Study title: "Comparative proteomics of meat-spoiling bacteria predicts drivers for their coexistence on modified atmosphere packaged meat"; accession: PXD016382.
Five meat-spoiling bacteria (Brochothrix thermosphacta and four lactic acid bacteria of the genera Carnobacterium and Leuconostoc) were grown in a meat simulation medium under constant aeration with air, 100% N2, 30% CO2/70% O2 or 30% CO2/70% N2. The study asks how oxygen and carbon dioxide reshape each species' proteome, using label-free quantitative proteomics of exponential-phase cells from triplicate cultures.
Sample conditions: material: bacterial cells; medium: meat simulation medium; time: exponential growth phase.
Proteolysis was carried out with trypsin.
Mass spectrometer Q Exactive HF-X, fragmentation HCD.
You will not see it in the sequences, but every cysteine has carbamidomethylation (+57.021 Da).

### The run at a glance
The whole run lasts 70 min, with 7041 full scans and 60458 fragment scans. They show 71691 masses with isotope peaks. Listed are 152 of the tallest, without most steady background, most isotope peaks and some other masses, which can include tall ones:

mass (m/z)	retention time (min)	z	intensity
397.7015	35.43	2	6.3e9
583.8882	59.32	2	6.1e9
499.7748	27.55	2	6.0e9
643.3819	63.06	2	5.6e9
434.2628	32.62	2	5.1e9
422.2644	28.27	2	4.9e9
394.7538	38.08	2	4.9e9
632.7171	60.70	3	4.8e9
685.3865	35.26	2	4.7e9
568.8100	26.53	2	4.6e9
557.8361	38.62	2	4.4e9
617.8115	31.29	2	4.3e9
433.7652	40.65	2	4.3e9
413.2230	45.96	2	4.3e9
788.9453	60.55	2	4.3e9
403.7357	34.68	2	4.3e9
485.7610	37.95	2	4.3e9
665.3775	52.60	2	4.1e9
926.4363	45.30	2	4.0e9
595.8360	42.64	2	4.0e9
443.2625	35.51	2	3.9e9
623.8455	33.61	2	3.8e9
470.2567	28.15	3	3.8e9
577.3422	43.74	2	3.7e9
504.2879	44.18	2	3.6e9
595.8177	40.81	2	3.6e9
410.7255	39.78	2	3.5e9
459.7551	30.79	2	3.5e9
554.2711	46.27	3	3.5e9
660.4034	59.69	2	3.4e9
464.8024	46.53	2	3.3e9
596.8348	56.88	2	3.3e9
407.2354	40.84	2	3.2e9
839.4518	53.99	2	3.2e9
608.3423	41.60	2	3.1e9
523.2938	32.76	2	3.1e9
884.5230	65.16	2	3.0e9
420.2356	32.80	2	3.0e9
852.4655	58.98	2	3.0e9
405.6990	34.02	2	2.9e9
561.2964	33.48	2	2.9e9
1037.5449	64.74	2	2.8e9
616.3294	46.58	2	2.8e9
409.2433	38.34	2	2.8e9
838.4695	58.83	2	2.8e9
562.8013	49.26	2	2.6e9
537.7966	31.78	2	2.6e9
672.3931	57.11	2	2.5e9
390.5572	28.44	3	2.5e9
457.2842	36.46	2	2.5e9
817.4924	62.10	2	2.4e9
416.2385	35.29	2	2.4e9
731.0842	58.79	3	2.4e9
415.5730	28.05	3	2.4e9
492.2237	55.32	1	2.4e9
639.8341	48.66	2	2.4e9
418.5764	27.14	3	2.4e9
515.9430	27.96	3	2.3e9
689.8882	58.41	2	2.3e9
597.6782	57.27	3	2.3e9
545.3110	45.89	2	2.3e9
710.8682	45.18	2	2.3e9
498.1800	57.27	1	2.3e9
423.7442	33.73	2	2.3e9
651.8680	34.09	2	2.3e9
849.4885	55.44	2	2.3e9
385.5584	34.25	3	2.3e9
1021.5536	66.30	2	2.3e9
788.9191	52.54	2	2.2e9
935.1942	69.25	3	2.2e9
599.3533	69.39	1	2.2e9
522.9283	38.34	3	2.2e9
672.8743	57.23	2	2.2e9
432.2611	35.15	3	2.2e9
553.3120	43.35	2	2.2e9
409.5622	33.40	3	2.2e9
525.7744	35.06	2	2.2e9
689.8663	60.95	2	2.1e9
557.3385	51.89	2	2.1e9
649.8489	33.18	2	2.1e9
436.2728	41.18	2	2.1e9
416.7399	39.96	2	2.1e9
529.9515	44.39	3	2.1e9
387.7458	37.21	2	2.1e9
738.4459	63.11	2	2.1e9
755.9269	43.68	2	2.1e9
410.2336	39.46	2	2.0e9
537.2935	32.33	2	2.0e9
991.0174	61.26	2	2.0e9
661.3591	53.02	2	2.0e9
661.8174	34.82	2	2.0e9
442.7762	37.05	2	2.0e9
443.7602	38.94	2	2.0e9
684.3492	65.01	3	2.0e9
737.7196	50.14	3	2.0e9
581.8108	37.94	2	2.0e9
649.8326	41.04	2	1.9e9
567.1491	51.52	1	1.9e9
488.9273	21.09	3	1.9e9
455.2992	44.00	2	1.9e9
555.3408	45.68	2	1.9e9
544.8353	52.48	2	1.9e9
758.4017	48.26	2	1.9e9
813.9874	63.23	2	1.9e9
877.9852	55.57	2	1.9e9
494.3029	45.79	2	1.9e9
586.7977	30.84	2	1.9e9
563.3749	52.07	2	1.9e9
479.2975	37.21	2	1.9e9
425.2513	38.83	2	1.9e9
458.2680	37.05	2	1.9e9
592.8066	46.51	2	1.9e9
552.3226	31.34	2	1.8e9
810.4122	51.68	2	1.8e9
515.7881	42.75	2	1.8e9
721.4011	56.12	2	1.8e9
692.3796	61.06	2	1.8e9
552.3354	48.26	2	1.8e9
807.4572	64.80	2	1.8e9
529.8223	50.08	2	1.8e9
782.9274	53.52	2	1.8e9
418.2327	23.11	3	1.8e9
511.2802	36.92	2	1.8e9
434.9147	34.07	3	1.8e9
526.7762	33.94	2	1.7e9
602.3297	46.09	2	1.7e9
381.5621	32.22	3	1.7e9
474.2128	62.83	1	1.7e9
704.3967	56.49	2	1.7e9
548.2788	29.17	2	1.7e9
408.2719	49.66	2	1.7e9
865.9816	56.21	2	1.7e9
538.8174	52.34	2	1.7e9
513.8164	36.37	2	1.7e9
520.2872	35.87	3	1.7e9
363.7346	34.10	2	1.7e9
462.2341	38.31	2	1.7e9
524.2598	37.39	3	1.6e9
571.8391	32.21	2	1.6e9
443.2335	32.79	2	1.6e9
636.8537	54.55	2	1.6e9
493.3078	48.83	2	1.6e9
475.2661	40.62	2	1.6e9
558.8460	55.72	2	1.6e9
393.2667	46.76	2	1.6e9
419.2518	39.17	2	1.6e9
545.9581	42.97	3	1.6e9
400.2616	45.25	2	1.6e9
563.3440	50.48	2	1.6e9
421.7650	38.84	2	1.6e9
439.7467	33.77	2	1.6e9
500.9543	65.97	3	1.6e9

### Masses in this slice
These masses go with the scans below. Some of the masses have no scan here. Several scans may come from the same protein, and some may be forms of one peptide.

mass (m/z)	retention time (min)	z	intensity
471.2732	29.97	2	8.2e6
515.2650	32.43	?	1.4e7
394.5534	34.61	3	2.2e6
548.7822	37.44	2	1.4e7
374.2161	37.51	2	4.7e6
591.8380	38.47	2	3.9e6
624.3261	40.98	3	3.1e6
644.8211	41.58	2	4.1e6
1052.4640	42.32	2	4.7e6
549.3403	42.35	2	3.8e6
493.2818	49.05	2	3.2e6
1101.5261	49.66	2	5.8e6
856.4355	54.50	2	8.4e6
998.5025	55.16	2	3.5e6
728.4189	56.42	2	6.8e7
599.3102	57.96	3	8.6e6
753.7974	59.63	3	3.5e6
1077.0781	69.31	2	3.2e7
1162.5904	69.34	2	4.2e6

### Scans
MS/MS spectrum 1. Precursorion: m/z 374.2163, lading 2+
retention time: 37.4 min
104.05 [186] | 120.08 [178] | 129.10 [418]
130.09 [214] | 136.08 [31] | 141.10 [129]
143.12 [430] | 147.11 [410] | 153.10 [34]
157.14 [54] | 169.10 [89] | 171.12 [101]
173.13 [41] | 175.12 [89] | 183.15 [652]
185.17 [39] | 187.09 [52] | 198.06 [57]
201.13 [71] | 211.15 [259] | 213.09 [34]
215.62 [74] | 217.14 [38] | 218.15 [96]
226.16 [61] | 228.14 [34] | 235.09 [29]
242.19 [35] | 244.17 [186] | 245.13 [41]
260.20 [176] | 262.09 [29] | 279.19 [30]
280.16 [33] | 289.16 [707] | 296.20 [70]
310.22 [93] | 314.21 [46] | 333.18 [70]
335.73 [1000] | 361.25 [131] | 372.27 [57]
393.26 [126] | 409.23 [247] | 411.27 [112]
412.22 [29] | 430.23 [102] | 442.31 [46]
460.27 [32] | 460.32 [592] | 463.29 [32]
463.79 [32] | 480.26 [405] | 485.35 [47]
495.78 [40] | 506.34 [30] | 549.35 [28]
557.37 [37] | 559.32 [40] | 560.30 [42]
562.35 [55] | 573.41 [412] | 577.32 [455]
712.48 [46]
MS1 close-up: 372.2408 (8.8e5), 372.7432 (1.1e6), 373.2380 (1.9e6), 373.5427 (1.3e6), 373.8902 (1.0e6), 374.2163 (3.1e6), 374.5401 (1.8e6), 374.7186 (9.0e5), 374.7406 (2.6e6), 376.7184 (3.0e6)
Assignment: GIPASFR
P(correct): 0.85
Peak labels:
y1+ +R: 175.12
y3+ +SF: 409.23
y4+ +A: 480.26
y5+ +P: 577.32
y5++: 289.16
b2+ +GI: 171.12
y5-H2O++: 280.16
b2-H2O+: 153.10
a2+: 143.12
F immonium: 120.08

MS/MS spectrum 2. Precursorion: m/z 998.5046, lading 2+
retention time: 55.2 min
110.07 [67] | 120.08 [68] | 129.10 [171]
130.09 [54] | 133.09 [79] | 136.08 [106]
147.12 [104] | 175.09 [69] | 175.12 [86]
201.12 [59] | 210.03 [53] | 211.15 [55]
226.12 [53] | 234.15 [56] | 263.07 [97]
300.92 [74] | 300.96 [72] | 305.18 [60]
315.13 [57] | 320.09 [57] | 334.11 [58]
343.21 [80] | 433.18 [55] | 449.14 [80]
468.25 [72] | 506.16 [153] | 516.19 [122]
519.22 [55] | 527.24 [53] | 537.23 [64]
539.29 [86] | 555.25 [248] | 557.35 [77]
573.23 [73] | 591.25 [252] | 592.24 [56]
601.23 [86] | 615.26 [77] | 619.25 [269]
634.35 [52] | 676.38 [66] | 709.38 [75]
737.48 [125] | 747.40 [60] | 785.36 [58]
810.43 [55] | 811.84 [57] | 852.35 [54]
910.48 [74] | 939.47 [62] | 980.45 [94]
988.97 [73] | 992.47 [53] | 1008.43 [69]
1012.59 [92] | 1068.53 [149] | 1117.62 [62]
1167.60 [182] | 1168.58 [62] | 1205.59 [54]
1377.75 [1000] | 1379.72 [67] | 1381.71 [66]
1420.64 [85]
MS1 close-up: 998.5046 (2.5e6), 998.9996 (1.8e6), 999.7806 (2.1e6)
Assignment: ADM[Oxidation]DGLPIVEETGLAYASK
P(correct): 0.90
Peak labels:
y1+ +K: 147.12
y2+ +S: 234.15
y3+ +A: 305.18
y4+ +Y: 468.25
y5+ +A: 539.29
y7+ +GL: 709.38
y8+ +T: 810.43
y9+ +E: 939.47
y10+ +E: 1068.53
y11+ +V: 1167.60
y13+ +PI: 1377.75
b3+ +ADM[Oxidation]: 334.11
b4+ +D: 449.14
b5+ +G: 506.16
b6+ +L: 619.25
y1-H2O+: 129.10
y1-NH3+: 130.09
y6-H2O+: 634.35
b6-CH4SO+: 555.25
b6-H2O+: 601.23
a6+: 591.25
internal LP: 211.15
internal M[Oxidation]DG: 320.09
internal M[Oxidation]DGL: 433.18
Y immonium: 136.08

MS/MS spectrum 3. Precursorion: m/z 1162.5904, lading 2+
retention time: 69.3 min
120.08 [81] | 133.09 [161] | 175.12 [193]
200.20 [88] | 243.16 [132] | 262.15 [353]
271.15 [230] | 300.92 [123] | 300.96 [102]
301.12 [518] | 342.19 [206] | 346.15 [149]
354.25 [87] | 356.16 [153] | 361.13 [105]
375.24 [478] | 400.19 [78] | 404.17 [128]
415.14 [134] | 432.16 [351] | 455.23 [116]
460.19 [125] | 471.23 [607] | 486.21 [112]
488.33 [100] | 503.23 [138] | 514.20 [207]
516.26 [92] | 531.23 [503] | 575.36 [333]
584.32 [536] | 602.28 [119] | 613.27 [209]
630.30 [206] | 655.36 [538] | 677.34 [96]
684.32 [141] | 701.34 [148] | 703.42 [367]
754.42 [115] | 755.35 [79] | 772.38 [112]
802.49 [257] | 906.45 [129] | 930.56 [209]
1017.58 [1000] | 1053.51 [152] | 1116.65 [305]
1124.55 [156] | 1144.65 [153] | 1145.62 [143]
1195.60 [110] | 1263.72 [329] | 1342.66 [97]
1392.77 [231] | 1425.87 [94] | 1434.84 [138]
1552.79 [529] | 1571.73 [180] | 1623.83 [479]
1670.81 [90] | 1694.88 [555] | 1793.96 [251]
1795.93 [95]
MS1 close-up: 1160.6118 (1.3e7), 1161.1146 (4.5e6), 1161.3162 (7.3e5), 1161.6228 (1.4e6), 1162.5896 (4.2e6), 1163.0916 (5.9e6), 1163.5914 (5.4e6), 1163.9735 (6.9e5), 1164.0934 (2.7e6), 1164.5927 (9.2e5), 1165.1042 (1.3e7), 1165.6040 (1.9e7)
Assignment: ANDMVVAACEFVSQVQSIISR
P(correct): 0.98
Peak labels:
y1+ +R: 175.12
y2+ +S: 262.15
y3+ +I: 375.24
y4+ +I: 488.33
y5+ +S: 575.36
y6+ +Q: 703.42
y7+ +V: 802.49
y8+ +Q: 930.56
y9+ +S: 1017.58
y10+ +V: 1116.65
y11+ +F: 1263.72
y12+ +E: 1392.77
y13+ +C: 1552.79
y14+ +A: 1623.83
y15+ +A: 1694.88
y16+ +V: 1793.96
b3+ +AND: 301.12
b4+ +M: 432.16
b5+ +V: 531.23
b6+ +V: 630.30
b7+ +A: 701.34
b8+ +A: 772.38
b4-NH3+: 415.14
b5-NH3+: 514.20
b6-NH3+: 613.27
b7-NH3+: 684.32
b8-NH3+: 755.35
a4+: 404.17
a5+: 503.23
internal DMV: 346.15
internal NDMV: 460.19
F immonium: 120.08

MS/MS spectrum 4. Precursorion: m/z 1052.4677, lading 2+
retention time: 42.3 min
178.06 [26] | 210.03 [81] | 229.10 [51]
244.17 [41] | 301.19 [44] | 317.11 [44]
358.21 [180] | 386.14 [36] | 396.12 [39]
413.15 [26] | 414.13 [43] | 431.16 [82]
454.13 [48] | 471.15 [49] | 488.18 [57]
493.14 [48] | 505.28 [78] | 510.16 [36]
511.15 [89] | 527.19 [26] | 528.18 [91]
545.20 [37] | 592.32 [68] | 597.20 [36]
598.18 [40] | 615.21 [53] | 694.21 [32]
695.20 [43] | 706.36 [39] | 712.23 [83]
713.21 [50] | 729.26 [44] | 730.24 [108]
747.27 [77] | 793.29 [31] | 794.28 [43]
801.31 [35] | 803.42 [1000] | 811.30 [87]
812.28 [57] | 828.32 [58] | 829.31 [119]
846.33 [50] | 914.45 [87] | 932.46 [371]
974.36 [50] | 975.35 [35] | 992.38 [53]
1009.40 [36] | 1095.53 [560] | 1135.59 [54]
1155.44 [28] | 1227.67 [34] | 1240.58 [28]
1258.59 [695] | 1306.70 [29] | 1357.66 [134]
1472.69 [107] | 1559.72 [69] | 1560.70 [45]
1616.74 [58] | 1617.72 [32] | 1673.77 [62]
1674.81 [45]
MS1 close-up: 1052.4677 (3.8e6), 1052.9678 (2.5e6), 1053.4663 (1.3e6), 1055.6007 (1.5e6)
Assignment: SDNNGGSDVYYEPNSFGGPK
P(correct): 0.99
Peak labels:
y2+ +PK: 244.17
y3+ +G: 301.19
y4+ +G: 358.21
y5+ +F: 505.28
y6+ +S: 592.32
y7+ +N: 706.36
y8+ +P: 803.42
y9+ +E: 932.46
y10+ +Y: 1095.53
y11+ +Y: 1258.59
y12+ +V: 1357.66
y13+ +D: 1472.69
y14+ +S: 1559.72
y15+ +G: 1616.74
y16+ +G: 1673.77
b3+ +SDN: 317.11
b4+ +N: 431.16
b5+ +G: 488.18
b6+ +G: 545.20
b8+ +SD: 747.27
b9+ +V: 846.33
b10+ +Y: 1009.40
y9-H2O+: 914.45
y11-H2O+: 1240.58
b4-H2O+: 413.15
b4-NH3+: 414.13
b5-NH3+: 471.15
b6-H2O+: 527.19
b6-NH3+: 528.18
b7-NH3+: 615.21
b8-H2O+: 729.26
b8-NH3+: 730.24
b9-H2O+: 828.32
b9-NH3+: 829.31
b10-NH3+: 992.38
b11-NH3+: 1155.44
internal NN: 229.10

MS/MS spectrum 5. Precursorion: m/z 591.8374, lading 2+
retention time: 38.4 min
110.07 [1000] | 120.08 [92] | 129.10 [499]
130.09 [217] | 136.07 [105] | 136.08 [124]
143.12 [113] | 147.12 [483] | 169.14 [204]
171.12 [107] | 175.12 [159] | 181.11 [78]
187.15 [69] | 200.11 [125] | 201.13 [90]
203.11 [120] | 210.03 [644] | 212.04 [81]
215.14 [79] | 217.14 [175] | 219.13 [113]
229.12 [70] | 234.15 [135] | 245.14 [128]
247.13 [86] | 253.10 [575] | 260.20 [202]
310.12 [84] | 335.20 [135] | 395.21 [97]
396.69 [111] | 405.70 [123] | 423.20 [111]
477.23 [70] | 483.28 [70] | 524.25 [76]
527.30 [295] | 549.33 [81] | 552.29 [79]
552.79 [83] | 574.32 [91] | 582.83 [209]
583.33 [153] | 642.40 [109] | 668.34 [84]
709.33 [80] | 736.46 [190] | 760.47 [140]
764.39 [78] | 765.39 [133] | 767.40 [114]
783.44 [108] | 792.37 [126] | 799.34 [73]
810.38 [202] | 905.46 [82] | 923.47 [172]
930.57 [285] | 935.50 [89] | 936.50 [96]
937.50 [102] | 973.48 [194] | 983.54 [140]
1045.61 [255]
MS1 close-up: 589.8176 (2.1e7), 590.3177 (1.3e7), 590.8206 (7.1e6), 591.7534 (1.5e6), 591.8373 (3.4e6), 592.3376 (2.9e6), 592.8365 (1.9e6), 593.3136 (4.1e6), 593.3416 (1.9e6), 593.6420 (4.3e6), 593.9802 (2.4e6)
Assignment: HDGITANTLIK
P(correct): 0.99
Peak labels:
y1+ +K: 147.12
y2+ +I: 260.20
y7+: 760.47
y9+ +GI: 930.57
y10+ +D: 1045.61
b2+ +HD: 253.10
b3+ +G: 310.12
b4+ +I: 423.20
b5+ +T: 524.25
b7+ +AN: 709.33
b8+ +T: 810.38
b8++: 405.70
b9+ +L: 923.47
y1-H2O+: 129.10
y1-NH3+: 130.09
y6-NH3+: 642.40
b8-H2O+: 792.37
b8-H2O++: 396.69
b9-H2O+: 905.46
a4+: 395.21
precursor-H2O++: 582.83
precursor-NH3++: 583.33
internal GI-CO: 143.12
internal GI: 171.12
internal IT-CO: 187.15
internal IT: 215.14
H immonium: 110.07

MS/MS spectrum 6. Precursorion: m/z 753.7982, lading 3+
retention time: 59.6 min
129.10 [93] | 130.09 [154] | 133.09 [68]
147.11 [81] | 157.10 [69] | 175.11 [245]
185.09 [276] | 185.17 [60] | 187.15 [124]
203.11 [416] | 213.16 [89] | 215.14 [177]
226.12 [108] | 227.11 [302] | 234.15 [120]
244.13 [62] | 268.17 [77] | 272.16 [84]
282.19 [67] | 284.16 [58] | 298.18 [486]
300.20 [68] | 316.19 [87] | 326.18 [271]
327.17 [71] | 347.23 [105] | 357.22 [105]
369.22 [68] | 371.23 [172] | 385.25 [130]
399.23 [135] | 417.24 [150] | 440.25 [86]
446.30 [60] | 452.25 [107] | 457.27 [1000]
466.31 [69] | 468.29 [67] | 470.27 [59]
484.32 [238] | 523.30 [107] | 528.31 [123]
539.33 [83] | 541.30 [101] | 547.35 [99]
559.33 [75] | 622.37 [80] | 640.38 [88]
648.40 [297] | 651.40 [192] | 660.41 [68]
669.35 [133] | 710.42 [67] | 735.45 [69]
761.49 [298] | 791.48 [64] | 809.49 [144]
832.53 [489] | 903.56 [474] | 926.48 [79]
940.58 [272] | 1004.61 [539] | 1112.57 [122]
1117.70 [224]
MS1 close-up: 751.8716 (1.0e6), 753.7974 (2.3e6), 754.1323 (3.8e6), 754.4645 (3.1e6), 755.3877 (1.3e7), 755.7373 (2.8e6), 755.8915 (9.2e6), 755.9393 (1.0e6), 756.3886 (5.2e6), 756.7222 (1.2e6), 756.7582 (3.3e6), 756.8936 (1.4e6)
Assignment: no confident match

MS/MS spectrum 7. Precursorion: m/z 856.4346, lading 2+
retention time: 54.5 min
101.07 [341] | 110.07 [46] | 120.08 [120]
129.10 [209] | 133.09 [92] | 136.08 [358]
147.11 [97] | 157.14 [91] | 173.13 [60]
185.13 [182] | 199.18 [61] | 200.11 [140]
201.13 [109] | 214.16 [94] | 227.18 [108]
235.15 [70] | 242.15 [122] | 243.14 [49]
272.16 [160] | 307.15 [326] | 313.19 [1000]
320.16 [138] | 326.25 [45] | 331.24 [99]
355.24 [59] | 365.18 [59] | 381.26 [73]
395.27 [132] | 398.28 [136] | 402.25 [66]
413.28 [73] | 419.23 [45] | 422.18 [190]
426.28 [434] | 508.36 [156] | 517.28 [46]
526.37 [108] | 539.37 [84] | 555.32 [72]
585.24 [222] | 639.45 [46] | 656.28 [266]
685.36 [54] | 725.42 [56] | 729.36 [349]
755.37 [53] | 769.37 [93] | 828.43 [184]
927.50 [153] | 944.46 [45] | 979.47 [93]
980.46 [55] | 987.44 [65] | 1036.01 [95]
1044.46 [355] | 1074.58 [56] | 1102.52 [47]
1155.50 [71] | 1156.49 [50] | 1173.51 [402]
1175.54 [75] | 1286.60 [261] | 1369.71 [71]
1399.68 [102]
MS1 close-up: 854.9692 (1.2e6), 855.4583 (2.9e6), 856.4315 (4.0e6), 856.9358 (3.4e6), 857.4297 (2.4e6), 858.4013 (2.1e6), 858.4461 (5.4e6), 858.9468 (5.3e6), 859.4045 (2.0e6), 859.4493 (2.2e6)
Assignment: IAQLIEGMSIAYDCK
P(correct): 0.99
Peak labels:
y1+ +K: 147.11
y2+ +C: 307.15
y3+ +D: 422.18
y4+ +Y: 585.24
y5+ +A: 656.28
y6+ +I: 769.37
y8+ +MS: 987.44
y9+ +G: 1044.46
y10+ +E: 1173.51
y11+ +I: 1286.60
y12+ +L: 1399.68
b2+ +IA: 185.13
b3+ +Q: 313.19
b4+ +L: 426.28
b5+ +I: 539.37
y1-H2O+: 129.10
y10-H2O+: 1155.50
y10-NH3+: 1156.49
y13-H2O++: 755.37
a2+: 157.14
a4+: 398.28
internal SI-CO: 173.13
internal LI-CO: 199.18
internal AQ: 200.11
internal SI: 201.13
internal QL-CO: 214.16
internal LI: 227.18
internal QL: 242.15
internal IE: 243.14
internal SIA: 272.16
internal QLI: 355.24
Q immonium: 101.07
Y immonium: 136.08

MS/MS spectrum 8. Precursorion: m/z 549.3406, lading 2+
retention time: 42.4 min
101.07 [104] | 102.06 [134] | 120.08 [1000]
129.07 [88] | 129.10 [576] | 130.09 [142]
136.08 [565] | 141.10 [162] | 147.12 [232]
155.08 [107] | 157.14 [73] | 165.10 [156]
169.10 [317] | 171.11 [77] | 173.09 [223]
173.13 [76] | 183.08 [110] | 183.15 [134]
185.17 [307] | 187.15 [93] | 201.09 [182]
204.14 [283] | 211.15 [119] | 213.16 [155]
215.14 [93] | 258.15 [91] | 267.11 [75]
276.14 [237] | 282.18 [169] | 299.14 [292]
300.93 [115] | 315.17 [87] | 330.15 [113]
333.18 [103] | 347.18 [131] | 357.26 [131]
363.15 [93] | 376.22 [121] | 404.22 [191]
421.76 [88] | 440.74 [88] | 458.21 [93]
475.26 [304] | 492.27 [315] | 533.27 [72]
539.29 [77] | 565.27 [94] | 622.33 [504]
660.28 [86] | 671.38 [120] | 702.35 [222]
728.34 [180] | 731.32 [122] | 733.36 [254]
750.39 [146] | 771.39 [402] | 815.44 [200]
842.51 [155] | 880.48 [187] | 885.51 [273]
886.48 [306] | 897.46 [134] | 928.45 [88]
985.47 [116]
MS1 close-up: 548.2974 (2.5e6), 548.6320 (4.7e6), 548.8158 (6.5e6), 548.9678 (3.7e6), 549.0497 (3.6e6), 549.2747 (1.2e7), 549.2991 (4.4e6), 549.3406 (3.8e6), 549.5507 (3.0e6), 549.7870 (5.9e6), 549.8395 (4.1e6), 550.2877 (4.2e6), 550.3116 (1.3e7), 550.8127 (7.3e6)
Assignment: IVTIEGQPLK
P(correct): 0.90
Peak labels:
y1+ +K: 147.12
y3+ +PL: 357.26
y6+ +EGQ: 671.38
y8+ +TI: 885.51
b2+ +IV: 213.16
y1-H2O+: 129.10
y1-NH3+: 130.09
a2+: 185.17
Q immonium: 101.07
E immonium: 102.06
Probably mixed in: EAFQFAAEGK/2 at m/z 549.27, with b2+ 201.09, y2+ 204.14, y3+ 333.18, y4+ 404.22, y5+ 475.26, y6+ 622.33, y7+ 750.39, y8+ 897.46

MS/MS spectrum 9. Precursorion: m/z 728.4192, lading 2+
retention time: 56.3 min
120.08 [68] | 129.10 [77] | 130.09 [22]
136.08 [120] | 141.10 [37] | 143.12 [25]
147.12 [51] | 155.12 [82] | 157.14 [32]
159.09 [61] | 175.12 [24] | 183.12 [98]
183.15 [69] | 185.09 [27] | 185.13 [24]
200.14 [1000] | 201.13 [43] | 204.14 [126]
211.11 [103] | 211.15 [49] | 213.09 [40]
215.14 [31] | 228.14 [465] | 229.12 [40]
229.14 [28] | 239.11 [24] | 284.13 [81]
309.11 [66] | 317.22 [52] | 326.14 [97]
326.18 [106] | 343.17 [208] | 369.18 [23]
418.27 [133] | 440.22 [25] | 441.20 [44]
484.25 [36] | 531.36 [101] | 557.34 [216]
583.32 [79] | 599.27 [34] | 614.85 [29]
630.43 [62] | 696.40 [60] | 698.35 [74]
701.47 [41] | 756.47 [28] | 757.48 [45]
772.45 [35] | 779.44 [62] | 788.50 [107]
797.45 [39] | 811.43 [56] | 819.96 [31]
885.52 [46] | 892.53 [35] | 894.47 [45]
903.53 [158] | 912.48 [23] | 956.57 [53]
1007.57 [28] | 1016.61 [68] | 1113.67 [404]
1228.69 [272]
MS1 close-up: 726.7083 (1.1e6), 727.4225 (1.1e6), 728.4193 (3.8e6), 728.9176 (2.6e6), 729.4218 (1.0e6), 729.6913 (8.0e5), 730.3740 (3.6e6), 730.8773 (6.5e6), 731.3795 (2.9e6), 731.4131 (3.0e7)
Assignment: NIDPLDSAVITIGK
P(correct): 0.99
Peak labels:
y1+ +K: 147.12
y2+ +G: 204.14
y3+ +I: 317.22
y4+ +T: 418.27
y5+ +I: 531.36
y6+ +V: 630.43
y7+ +A: 701.47
y8+ +S: 788.50
y9+ +D: 903.53
y10+ +L: 1016.61
y11+ +P: 1113.67
y11++: 557.34
y12+ +D: 1228.69
y12++: 614.85
b2+ +NI: 228.14
b3+ +D: 343.17
b4+ +P: 440.22
y1-H2O+: 129.10
y1-NH3+: 130.09
y9-H2O+: 885.52
b2-NH3+: 211.11
b3-NH3+: 326.14
a2+: 200.14
internal PL-CO: 183.15
internal DP-CO: 185.09
internal PL: 211.15
internal DP: 213.09
internal IT: 215.14
internal IDP: 326.18
internal DPLD: 441.20
internal PLDSA: 484.25
internal PLDSAV: 583.32

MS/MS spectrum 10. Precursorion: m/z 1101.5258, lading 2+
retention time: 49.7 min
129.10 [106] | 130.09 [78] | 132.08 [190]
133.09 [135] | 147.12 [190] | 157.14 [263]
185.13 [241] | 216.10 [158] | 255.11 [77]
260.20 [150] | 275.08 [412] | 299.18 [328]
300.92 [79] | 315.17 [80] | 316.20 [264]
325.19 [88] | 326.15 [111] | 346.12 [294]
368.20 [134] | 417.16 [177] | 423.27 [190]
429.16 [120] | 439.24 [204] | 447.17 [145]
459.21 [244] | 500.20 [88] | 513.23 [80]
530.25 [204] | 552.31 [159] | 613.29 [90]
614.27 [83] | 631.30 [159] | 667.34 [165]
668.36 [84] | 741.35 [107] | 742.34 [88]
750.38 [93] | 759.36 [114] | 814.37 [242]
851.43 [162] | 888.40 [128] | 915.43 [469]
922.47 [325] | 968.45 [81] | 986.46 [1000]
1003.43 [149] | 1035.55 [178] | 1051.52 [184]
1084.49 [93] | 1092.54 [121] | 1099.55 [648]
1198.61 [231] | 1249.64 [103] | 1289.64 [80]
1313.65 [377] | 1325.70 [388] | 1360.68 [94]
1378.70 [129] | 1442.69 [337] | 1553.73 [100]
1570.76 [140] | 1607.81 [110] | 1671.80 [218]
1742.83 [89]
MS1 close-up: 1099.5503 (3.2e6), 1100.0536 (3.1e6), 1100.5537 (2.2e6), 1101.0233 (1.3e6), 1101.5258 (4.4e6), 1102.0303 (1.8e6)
Assignment: no confident match

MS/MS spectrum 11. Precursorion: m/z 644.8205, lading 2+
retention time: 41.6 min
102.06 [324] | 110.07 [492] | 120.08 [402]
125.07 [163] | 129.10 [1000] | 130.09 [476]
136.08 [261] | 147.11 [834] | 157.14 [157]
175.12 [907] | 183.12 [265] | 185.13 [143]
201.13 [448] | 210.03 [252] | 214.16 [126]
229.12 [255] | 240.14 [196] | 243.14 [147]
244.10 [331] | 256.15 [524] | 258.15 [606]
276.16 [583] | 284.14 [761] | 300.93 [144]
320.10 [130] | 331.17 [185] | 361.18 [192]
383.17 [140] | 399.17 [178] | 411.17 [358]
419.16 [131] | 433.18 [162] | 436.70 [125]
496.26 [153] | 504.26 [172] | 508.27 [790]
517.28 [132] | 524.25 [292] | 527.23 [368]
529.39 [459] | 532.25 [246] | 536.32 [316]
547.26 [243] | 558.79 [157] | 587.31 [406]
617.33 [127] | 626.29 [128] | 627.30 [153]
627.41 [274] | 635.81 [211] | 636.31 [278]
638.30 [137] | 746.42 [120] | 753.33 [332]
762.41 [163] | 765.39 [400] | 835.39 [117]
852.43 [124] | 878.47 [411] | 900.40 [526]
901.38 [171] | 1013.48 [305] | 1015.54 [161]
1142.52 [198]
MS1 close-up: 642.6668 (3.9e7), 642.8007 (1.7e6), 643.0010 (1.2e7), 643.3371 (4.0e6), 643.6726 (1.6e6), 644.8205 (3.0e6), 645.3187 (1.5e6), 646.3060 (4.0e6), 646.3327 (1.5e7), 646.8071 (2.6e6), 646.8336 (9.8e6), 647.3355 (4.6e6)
Assignment: DGTHLNDFIEK
P(correct): 0.99
Peak labels:
y1+ +K: 147.11
y2+ +E: 276.16
y4+ +FI: 536.32
y6+ +ND: 765.39
y7+ +L: 878.47
y8+ +H: 1015.54
y8++: 508.27
y9++ +T: 558.79
y10++ +G: 587.31
b4+: 411.17
b5+ +L: 524.25
b6+ +N: 638.30
b7+ +D: 753.33
b8+ +F: 900.40
b9+ +I: 1013.48
b10+ +E: 1142.52
y1-H2O+: 129.10
y1-NH3+: 130.09
y2-H2O+: 258.15
a4+: 383.17
a5+: 496.26
precursor-NH3++: 636.31
internal IE: 243.14
E immonium: 102.06
H immonium: 110.07
F immonium: 120.08

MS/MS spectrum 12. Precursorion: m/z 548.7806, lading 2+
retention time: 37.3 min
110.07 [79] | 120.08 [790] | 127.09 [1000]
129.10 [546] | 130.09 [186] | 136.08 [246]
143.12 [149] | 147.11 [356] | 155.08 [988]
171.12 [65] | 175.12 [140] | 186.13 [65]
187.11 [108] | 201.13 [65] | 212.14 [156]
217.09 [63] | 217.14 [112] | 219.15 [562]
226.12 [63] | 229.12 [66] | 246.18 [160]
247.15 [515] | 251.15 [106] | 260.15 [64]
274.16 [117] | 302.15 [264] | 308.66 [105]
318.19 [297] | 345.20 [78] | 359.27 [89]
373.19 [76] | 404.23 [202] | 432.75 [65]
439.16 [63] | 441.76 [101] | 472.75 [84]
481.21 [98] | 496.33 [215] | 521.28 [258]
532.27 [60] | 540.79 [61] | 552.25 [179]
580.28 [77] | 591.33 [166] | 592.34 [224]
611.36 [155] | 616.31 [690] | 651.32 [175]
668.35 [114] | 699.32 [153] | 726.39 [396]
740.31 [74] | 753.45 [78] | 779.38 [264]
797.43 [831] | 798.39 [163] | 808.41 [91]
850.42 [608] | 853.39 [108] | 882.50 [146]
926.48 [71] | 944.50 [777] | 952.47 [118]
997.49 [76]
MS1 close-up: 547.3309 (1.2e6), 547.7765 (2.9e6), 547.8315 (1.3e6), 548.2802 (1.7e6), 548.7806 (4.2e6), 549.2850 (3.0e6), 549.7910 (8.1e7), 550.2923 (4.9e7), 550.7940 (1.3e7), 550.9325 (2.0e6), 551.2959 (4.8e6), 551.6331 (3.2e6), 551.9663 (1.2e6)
Assignment: VFAYPDTQR
P(correct): 0.99
Peak labels:
y1+ +R: 175.12
y3+ +TQ: 404.23
y5+ +PD: 616.31
y5++: 308.66
y6+ +Y: 779.38
y7+ +A: 850.42
y8+ +F: 997.49
b2+ +VF: 247.15
b3+ +A: 318.19
a2+: 219.15
F immonium: 120.08
Y immonium: 136.08

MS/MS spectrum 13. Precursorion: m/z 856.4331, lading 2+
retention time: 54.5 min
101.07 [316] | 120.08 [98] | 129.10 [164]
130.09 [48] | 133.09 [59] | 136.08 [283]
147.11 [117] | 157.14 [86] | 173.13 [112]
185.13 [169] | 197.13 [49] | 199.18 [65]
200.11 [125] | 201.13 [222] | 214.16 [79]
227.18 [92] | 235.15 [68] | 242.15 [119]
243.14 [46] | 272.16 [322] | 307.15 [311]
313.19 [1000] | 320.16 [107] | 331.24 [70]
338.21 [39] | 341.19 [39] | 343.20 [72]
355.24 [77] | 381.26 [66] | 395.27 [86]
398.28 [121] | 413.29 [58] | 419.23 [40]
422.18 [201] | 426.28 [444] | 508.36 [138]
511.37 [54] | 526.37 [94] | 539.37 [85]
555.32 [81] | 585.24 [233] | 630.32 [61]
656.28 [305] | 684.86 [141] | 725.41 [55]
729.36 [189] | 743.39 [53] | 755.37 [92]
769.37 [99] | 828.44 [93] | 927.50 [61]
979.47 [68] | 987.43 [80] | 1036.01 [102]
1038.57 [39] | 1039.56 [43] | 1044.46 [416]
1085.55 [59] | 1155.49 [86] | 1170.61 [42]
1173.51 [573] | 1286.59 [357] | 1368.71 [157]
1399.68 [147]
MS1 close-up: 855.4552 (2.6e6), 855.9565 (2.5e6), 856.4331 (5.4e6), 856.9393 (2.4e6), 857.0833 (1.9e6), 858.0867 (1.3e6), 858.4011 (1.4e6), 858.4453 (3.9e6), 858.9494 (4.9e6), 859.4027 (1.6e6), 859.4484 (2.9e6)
The same precursor as scan 7 and at about the same time. Recurring here: scan 7's y4+, y5+, y6+, y8+, y9+, y10+, y11+ and y12+.
Assignment: IAQLIEGMSIAYDCK
P(correct): 0.99
Peak labels:
y1+ +K: 147.11
y2+ +C: 307.15
y3+ +D: 422.18
y4+ +Y: 585.24
y5+ +A: 656.28
y6+ +I: 769.37
y8+ +MS: 987.43
y9+ +G: 1044.46
y10+ +E: 1173.51
y11+ +I: 1286.59
y12+ +L: 1399.68
b2+ +IA: 185.13
b3+ +Q: 313.19
b4+ +L: 426.28
b5+ +I: 539.37
y1-H2O+: 129.10
y1-NH3+: 130.09
y10-H2O+: 1155.49
y13-H2O++: 755.37
b10-NH3+: 1039.56
a2+: 157.14
a4+: 398.28
a5+: 511.37
internal SI-CO: 173.13
internal LI-CO: 199.18
internal AQ: 200.11
internal SI: 201.13
internal QL-CO: 214.16
internal LI: 227.18
internal QL: 242.15
internal IE: 243.14
internal SIA: 272.16
internal QLI: 355.24
Q immonium: 101.07
Y immonium: 136.08

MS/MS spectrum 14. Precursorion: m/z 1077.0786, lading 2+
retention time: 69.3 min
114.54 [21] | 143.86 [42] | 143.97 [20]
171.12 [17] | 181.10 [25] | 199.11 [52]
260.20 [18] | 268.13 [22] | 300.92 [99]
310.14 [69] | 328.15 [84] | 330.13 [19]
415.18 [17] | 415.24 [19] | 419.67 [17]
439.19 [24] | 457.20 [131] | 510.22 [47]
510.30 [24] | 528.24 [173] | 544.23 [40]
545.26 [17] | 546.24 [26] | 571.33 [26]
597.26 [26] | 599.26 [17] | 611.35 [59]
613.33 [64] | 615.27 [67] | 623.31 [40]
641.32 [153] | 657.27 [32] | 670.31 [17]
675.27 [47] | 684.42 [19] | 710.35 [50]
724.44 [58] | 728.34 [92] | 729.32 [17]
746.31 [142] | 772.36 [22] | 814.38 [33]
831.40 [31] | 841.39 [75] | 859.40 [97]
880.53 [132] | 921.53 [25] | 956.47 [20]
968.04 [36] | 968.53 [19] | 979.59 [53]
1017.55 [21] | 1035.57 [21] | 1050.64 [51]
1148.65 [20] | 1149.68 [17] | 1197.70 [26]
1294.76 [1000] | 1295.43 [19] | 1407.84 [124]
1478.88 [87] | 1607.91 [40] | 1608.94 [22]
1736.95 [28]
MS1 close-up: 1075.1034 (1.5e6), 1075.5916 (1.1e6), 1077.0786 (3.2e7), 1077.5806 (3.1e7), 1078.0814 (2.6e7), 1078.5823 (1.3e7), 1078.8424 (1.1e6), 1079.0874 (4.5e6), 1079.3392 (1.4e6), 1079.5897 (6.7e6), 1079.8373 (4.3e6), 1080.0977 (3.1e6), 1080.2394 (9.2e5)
Assignment: MSPTEEALPFAVGVITSYLK
P(correct): 0.99
Peak labels:
y2+ +LK: 260.20
y4+ +SY: 510.30
y5+ +T: 611.35
y6+ +I: 724.44
y8+ +GV: 880.53
y9+ +V: 979.59
y10+ +A: 1050.64
y11+ +F: 1197.70
y12+ +P: 1294.76
y13+ +L: 1407.84
y14+ +A: 1478.88
y15+ +E: 1607.91
y16+ +E: 1736.95
y18++ +PT: 968.04
b5+: 546.24
b6+ +E: 675.27
b7+ +A: 746.31
b8+ +L: 859.40
b6-H2O+: 657.27
b8-H2O+: 841.39
a8+: 831.40
internal AV: 171.12
internal PT-H2O: 181.10
internal PT: 199.11
internal PTE-H2O: 310.14
internal PTE: 328.15
internal EEA: 330.13
internal PFAV: 415.24
internal PTEE: 457.20
internal PTEEA: 528.24
internal PFAVGV: 571.33
internal PTEEAL: 641.32

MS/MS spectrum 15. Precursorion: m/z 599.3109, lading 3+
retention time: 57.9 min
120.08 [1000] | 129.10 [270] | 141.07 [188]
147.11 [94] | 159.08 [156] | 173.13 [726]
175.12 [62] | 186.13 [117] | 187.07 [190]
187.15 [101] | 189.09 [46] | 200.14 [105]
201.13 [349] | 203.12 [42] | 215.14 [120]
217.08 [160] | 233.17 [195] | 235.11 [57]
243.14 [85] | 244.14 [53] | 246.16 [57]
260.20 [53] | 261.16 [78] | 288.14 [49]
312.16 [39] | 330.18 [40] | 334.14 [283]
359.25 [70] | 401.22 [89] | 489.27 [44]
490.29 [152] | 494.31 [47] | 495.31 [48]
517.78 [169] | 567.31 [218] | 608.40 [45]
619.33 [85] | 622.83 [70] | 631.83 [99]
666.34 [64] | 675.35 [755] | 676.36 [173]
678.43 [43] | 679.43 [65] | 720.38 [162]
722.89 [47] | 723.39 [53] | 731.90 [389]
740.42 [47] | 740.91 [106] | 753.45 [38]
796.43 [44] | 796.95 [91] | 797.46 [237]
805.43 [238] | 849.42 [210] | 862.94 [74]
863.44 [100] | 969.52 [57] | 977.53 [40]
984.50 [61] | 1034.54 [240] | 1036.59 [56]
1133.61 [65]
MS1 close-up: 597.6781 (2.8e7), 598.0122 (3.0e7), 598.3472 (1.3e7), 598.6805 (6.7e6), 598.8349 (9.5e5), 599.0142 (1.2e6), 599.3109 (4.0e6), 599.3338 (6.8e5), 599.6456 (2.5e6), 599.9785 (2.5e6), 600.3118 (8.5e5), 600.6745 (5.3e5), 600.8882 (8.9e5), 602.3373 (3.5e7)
Assignment: ADFLSEVGKETEMLAR
P(correct): 0.99
Peak labels:
y1+ +R: 175.12
y2+ +A: 246.16
y3+ +L: 359.25
y4+ +M: 490.29
y5+ +E: 619.33
y6+ +T: 720.38
y7+ +E: 849.42
y8+ +K: 977.53
y8++: 489.27
y9+ +G: 1034.54
y9++: 517.78
y10+ +V: 1133.61
y10++: 567.31
y11++ +E: 631.83
y12++ +S: 675.35
y13++ +L: 731.90
y14++ +F: 805.43
y15++ +D: 862.94
b2+ +AD: 187.07
b3+ +F: 334.14
y11-H2O++: 622.83
y12-H2O++: 666.34
y13-H2O++: 722.89
a2+: 159.08
internal LS-CO: 173.13
internal GK: 186.13
internal SE-CO: 189.09
internal LS: 201.13
internal SE: 217.08
internal FL-CO: 233.17
internal FL: 261.16
F immonium: 120.08
y13-H2O++ 13C: 723.39
y15++ 13C: 863.44

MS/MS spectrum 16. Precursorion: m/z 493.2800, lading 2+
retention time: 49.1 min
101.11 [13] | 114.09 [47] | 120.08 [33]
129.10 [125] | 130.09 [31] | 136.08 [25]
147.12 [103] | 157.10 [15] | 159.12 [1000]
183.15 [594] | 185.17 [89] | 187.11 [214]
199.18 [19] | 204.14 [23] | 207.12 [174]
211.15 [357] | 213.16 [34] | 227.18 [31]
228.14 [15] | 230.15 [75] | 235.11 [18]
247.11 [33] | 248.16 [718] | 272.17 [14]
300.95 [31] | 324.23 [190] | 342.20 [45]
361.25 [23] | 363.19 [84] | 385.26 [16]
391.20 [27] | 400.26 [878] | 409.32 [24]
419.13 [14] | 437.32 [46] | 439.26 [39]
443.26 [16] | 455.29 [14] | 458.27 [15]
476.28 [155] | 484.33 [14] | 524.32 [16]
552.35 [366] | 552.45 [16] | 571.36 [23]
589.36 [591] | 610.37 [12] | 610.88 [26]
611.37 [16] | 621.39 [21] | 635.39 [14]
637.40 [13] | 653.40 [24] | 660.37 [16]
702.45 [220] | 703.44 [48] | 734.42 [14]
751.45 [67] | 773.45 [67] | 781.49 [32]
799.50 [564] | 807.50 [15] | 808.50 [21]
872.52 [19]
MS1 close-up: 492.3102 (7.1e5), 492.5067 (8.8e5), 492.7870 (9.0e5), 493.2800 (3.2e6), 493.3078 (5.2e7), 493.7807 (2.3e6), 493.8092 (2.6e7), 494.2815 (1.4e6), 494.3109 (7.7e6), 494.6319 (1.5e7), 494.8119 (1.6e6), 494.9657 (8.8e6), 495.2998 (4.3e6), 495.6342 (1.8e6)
Assignment: SFNLYLTK
P(correct): 0.99
Peak labels:
y1+ +K: 147.12
y2+ +T: 248.16
y3+ +L: 361.25
y4+ +Y: 524.32
y5+ +L: 637.40
y6+ +N: 751.45
b2+ +SF: 235.11
y1-H2O+: 129.10
y1-NH3+: 130.09
y2-H2O+: 230.15
y6-NH3+: 734.42
a2+: 207.12
K immonium: 101.11
F immonium: 120.08
Y immonium: 136.08
Probably mixed in: SVPILLDTK/2 at m/z 493.31, with b2+ 187.11, y3+ 363.19, y4+ 476.28, y5+ 589.36, y6+ 702.45, y7+ 799.50

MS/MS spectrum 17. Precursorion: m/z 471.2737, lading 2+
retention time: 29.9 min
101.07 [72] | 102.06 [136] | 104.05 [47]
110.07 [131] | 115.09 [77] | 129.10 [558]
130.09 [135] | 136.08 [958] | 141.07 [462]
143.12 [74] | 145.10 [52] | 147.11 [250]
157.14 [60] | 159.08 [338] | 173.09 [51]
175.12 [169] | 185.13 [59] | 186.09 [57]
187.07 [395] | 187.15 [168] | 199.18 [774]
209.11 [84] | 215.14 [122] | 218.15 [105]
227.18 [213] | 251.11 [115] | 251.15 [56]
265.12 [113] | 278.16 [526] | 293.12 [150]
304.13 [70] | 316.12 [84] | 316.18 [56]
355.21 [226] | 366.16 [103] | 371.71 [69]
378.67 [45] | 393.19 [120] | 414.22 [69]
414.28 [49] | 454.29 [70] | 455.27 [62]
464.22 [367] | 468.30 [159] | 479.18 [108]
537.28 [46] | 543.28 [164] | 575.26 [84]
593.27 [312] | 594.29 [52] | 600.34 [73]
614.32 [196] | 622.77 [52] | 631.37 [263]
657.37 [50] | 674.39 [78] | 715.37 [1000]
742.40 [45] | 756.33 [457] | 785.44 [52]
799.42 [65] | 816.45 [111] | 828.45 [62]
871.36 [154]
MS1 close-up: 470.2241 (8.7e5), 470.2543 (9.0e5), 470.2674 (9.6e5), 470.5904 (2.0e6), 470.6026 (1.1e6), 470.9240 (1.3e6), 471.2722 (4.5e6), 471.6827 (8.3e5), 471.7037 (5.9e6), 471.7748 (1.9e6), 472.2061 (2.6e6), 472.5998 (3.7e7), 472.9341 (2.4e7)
Assignment: not identified

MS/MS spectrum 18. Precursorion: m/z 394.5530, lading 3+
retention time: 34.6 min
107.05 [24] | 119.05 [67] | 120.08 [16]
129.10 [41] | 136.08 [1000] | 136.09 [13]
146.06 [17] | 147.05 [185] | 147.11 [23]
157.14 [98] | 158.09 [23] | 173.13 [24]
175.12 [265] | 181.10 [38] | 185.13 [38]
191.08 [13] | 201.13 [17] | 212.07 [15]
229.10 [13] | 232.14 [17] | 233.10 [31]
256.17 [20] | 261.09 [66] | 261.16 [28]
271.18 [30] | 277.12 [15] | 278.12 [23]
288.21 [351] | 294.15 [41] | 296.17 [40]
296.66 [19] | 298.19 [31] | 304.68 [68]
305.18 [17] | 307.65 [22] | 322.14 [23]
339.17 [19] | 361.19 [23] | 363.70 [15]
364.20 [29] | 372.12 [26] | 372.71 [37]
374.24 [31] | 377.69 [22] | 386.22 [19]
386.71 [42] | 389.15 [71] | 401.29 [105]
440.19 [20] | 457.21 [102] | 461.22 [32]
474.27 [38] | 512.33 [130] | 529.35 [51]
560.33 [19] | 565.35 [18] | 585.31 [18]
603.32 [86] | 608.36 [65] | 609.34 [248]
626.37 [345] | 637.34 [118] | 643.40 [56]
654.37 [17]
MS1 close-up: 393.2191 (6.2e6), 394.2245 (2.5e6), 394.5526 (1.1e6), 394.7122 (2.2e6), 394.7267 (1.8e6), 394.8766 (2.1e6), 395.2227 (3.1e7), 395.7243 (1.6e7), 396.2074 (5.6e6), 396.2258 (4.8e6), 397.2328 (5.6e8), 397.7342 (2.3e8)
Assignment: no reliable match

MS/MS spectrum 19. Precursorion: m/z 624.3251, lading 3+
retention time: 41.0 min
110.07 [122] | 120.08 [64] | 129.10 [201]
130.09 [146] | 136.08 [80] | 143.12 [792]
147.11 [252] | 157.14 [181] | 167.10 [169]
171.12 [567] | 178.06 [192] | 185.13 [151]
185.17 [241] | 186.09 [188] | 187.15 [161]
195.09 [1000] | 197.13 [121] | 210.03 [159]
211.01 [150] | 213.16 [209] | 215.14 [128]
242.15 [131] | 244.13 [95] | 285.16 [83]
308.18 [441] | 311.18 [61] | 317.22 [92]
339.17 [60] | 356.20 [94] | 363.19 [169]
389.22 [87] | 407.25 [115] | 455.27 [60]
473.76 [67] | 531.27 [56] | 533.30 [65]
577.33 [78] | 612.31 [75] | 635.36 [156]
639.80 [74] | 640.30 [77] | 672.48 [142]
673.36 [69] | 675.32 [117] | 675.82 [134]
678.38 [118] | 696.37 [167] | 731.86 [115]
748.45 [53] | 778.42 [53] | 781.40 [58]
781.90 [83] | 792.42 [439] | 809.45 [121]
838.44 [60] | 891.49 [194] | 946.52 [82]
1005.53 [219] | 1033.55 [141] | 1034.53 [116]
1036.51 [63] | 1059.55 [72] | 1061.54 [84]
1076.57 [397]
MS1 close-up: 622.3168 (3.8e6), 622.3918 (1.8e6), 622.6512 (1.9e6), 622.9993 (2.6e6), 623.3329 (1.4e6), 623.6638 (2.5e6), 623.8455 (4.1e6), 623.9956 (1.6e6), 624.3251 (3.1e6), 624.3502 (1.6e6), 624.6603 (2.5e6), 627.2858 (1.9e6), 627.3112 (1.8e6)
Assignment: unknown

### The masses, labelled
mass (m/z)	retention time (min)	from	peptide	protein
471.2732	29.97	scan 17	unknown	-
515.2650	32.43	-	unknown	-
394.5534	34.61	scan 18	unknown	-
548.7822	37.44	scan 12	VFAYPDTQR	Catalase (A0A1D2LC32)
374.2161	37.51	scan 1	GIPASFR	Catalase (A0A1D2LC32)
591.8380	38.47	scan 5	HDGITANTLIK	MarR family transcriptional regulator (A0A291BUR8)
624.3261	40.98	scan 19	unknown	-
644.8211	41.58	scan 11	DGTHLNDFIEK	MarR family transcriptional regulator (A0A291BUR8)
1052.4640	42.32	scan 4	SDNNGGSDVYYEPNSFGGPK	Catalase (A0A1D2LC32)
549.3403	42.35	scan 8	IVTIEGQPLK	DNA-binding response regulator (A0A1D2K8N0)
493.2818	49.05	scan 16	SFNLYLTK	MarR family transcriptional regulator (A0A291BUR8)
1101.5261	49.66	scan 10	unknown	-
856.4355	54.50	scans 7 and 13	IAQLIEGMSIAYDCK	N-acetyldiaminopimelate deacetylase (A0A1D2LED5)
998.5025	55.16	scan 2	ADM[Oxidation]DGLPIVEETGLAYASK	N-acetyldiaminopimelate deacetylase (A0A1D2LED5)
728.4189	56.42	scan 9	NIDPLDSAVITIGK	N-acetyldiaminopimelate deacetylase (A0A1D2LED5)
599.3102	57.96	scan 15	ADFLSEVGKETEMLAR	Catalase (A0A1D2LC32)
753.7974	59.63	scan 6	unknown	-
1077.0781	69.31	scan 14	MSPTEEALPFAVGVITSYLK	N-acetyldiaminopimelate deacetylase (A0A1D2LED5)
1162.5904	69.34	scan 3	ANDMVVAACEFVSQVQSIISR	N-acetyldiaminopimelate deacetylase (A0A1D2LED5)

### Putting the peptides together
- Scans 1, 4, 12 and 15: 4 peptides of Catalase (CNY62_08545, A0A1D2LC32). These scans cover residues 79-94, 186-192, 337-345 and 375-394 of its 486 residues.
- Scans 2, 3, 7, 9, 13 and 14: 5 peptides of N-acetyldiaminopimelate deacetylase (CNY62_08965, A0A1D2LED5). These scans cover residues 68-86, 195-229, 264-278 and 351-370 of its 374 residues.
- Scans 5, 11 and 16: 3 peptides of MarR family transcriptional regulator (CNY62_00470, A0A291BUR8). These scans cover residues 43-53 and 86-104 of its 147 residues.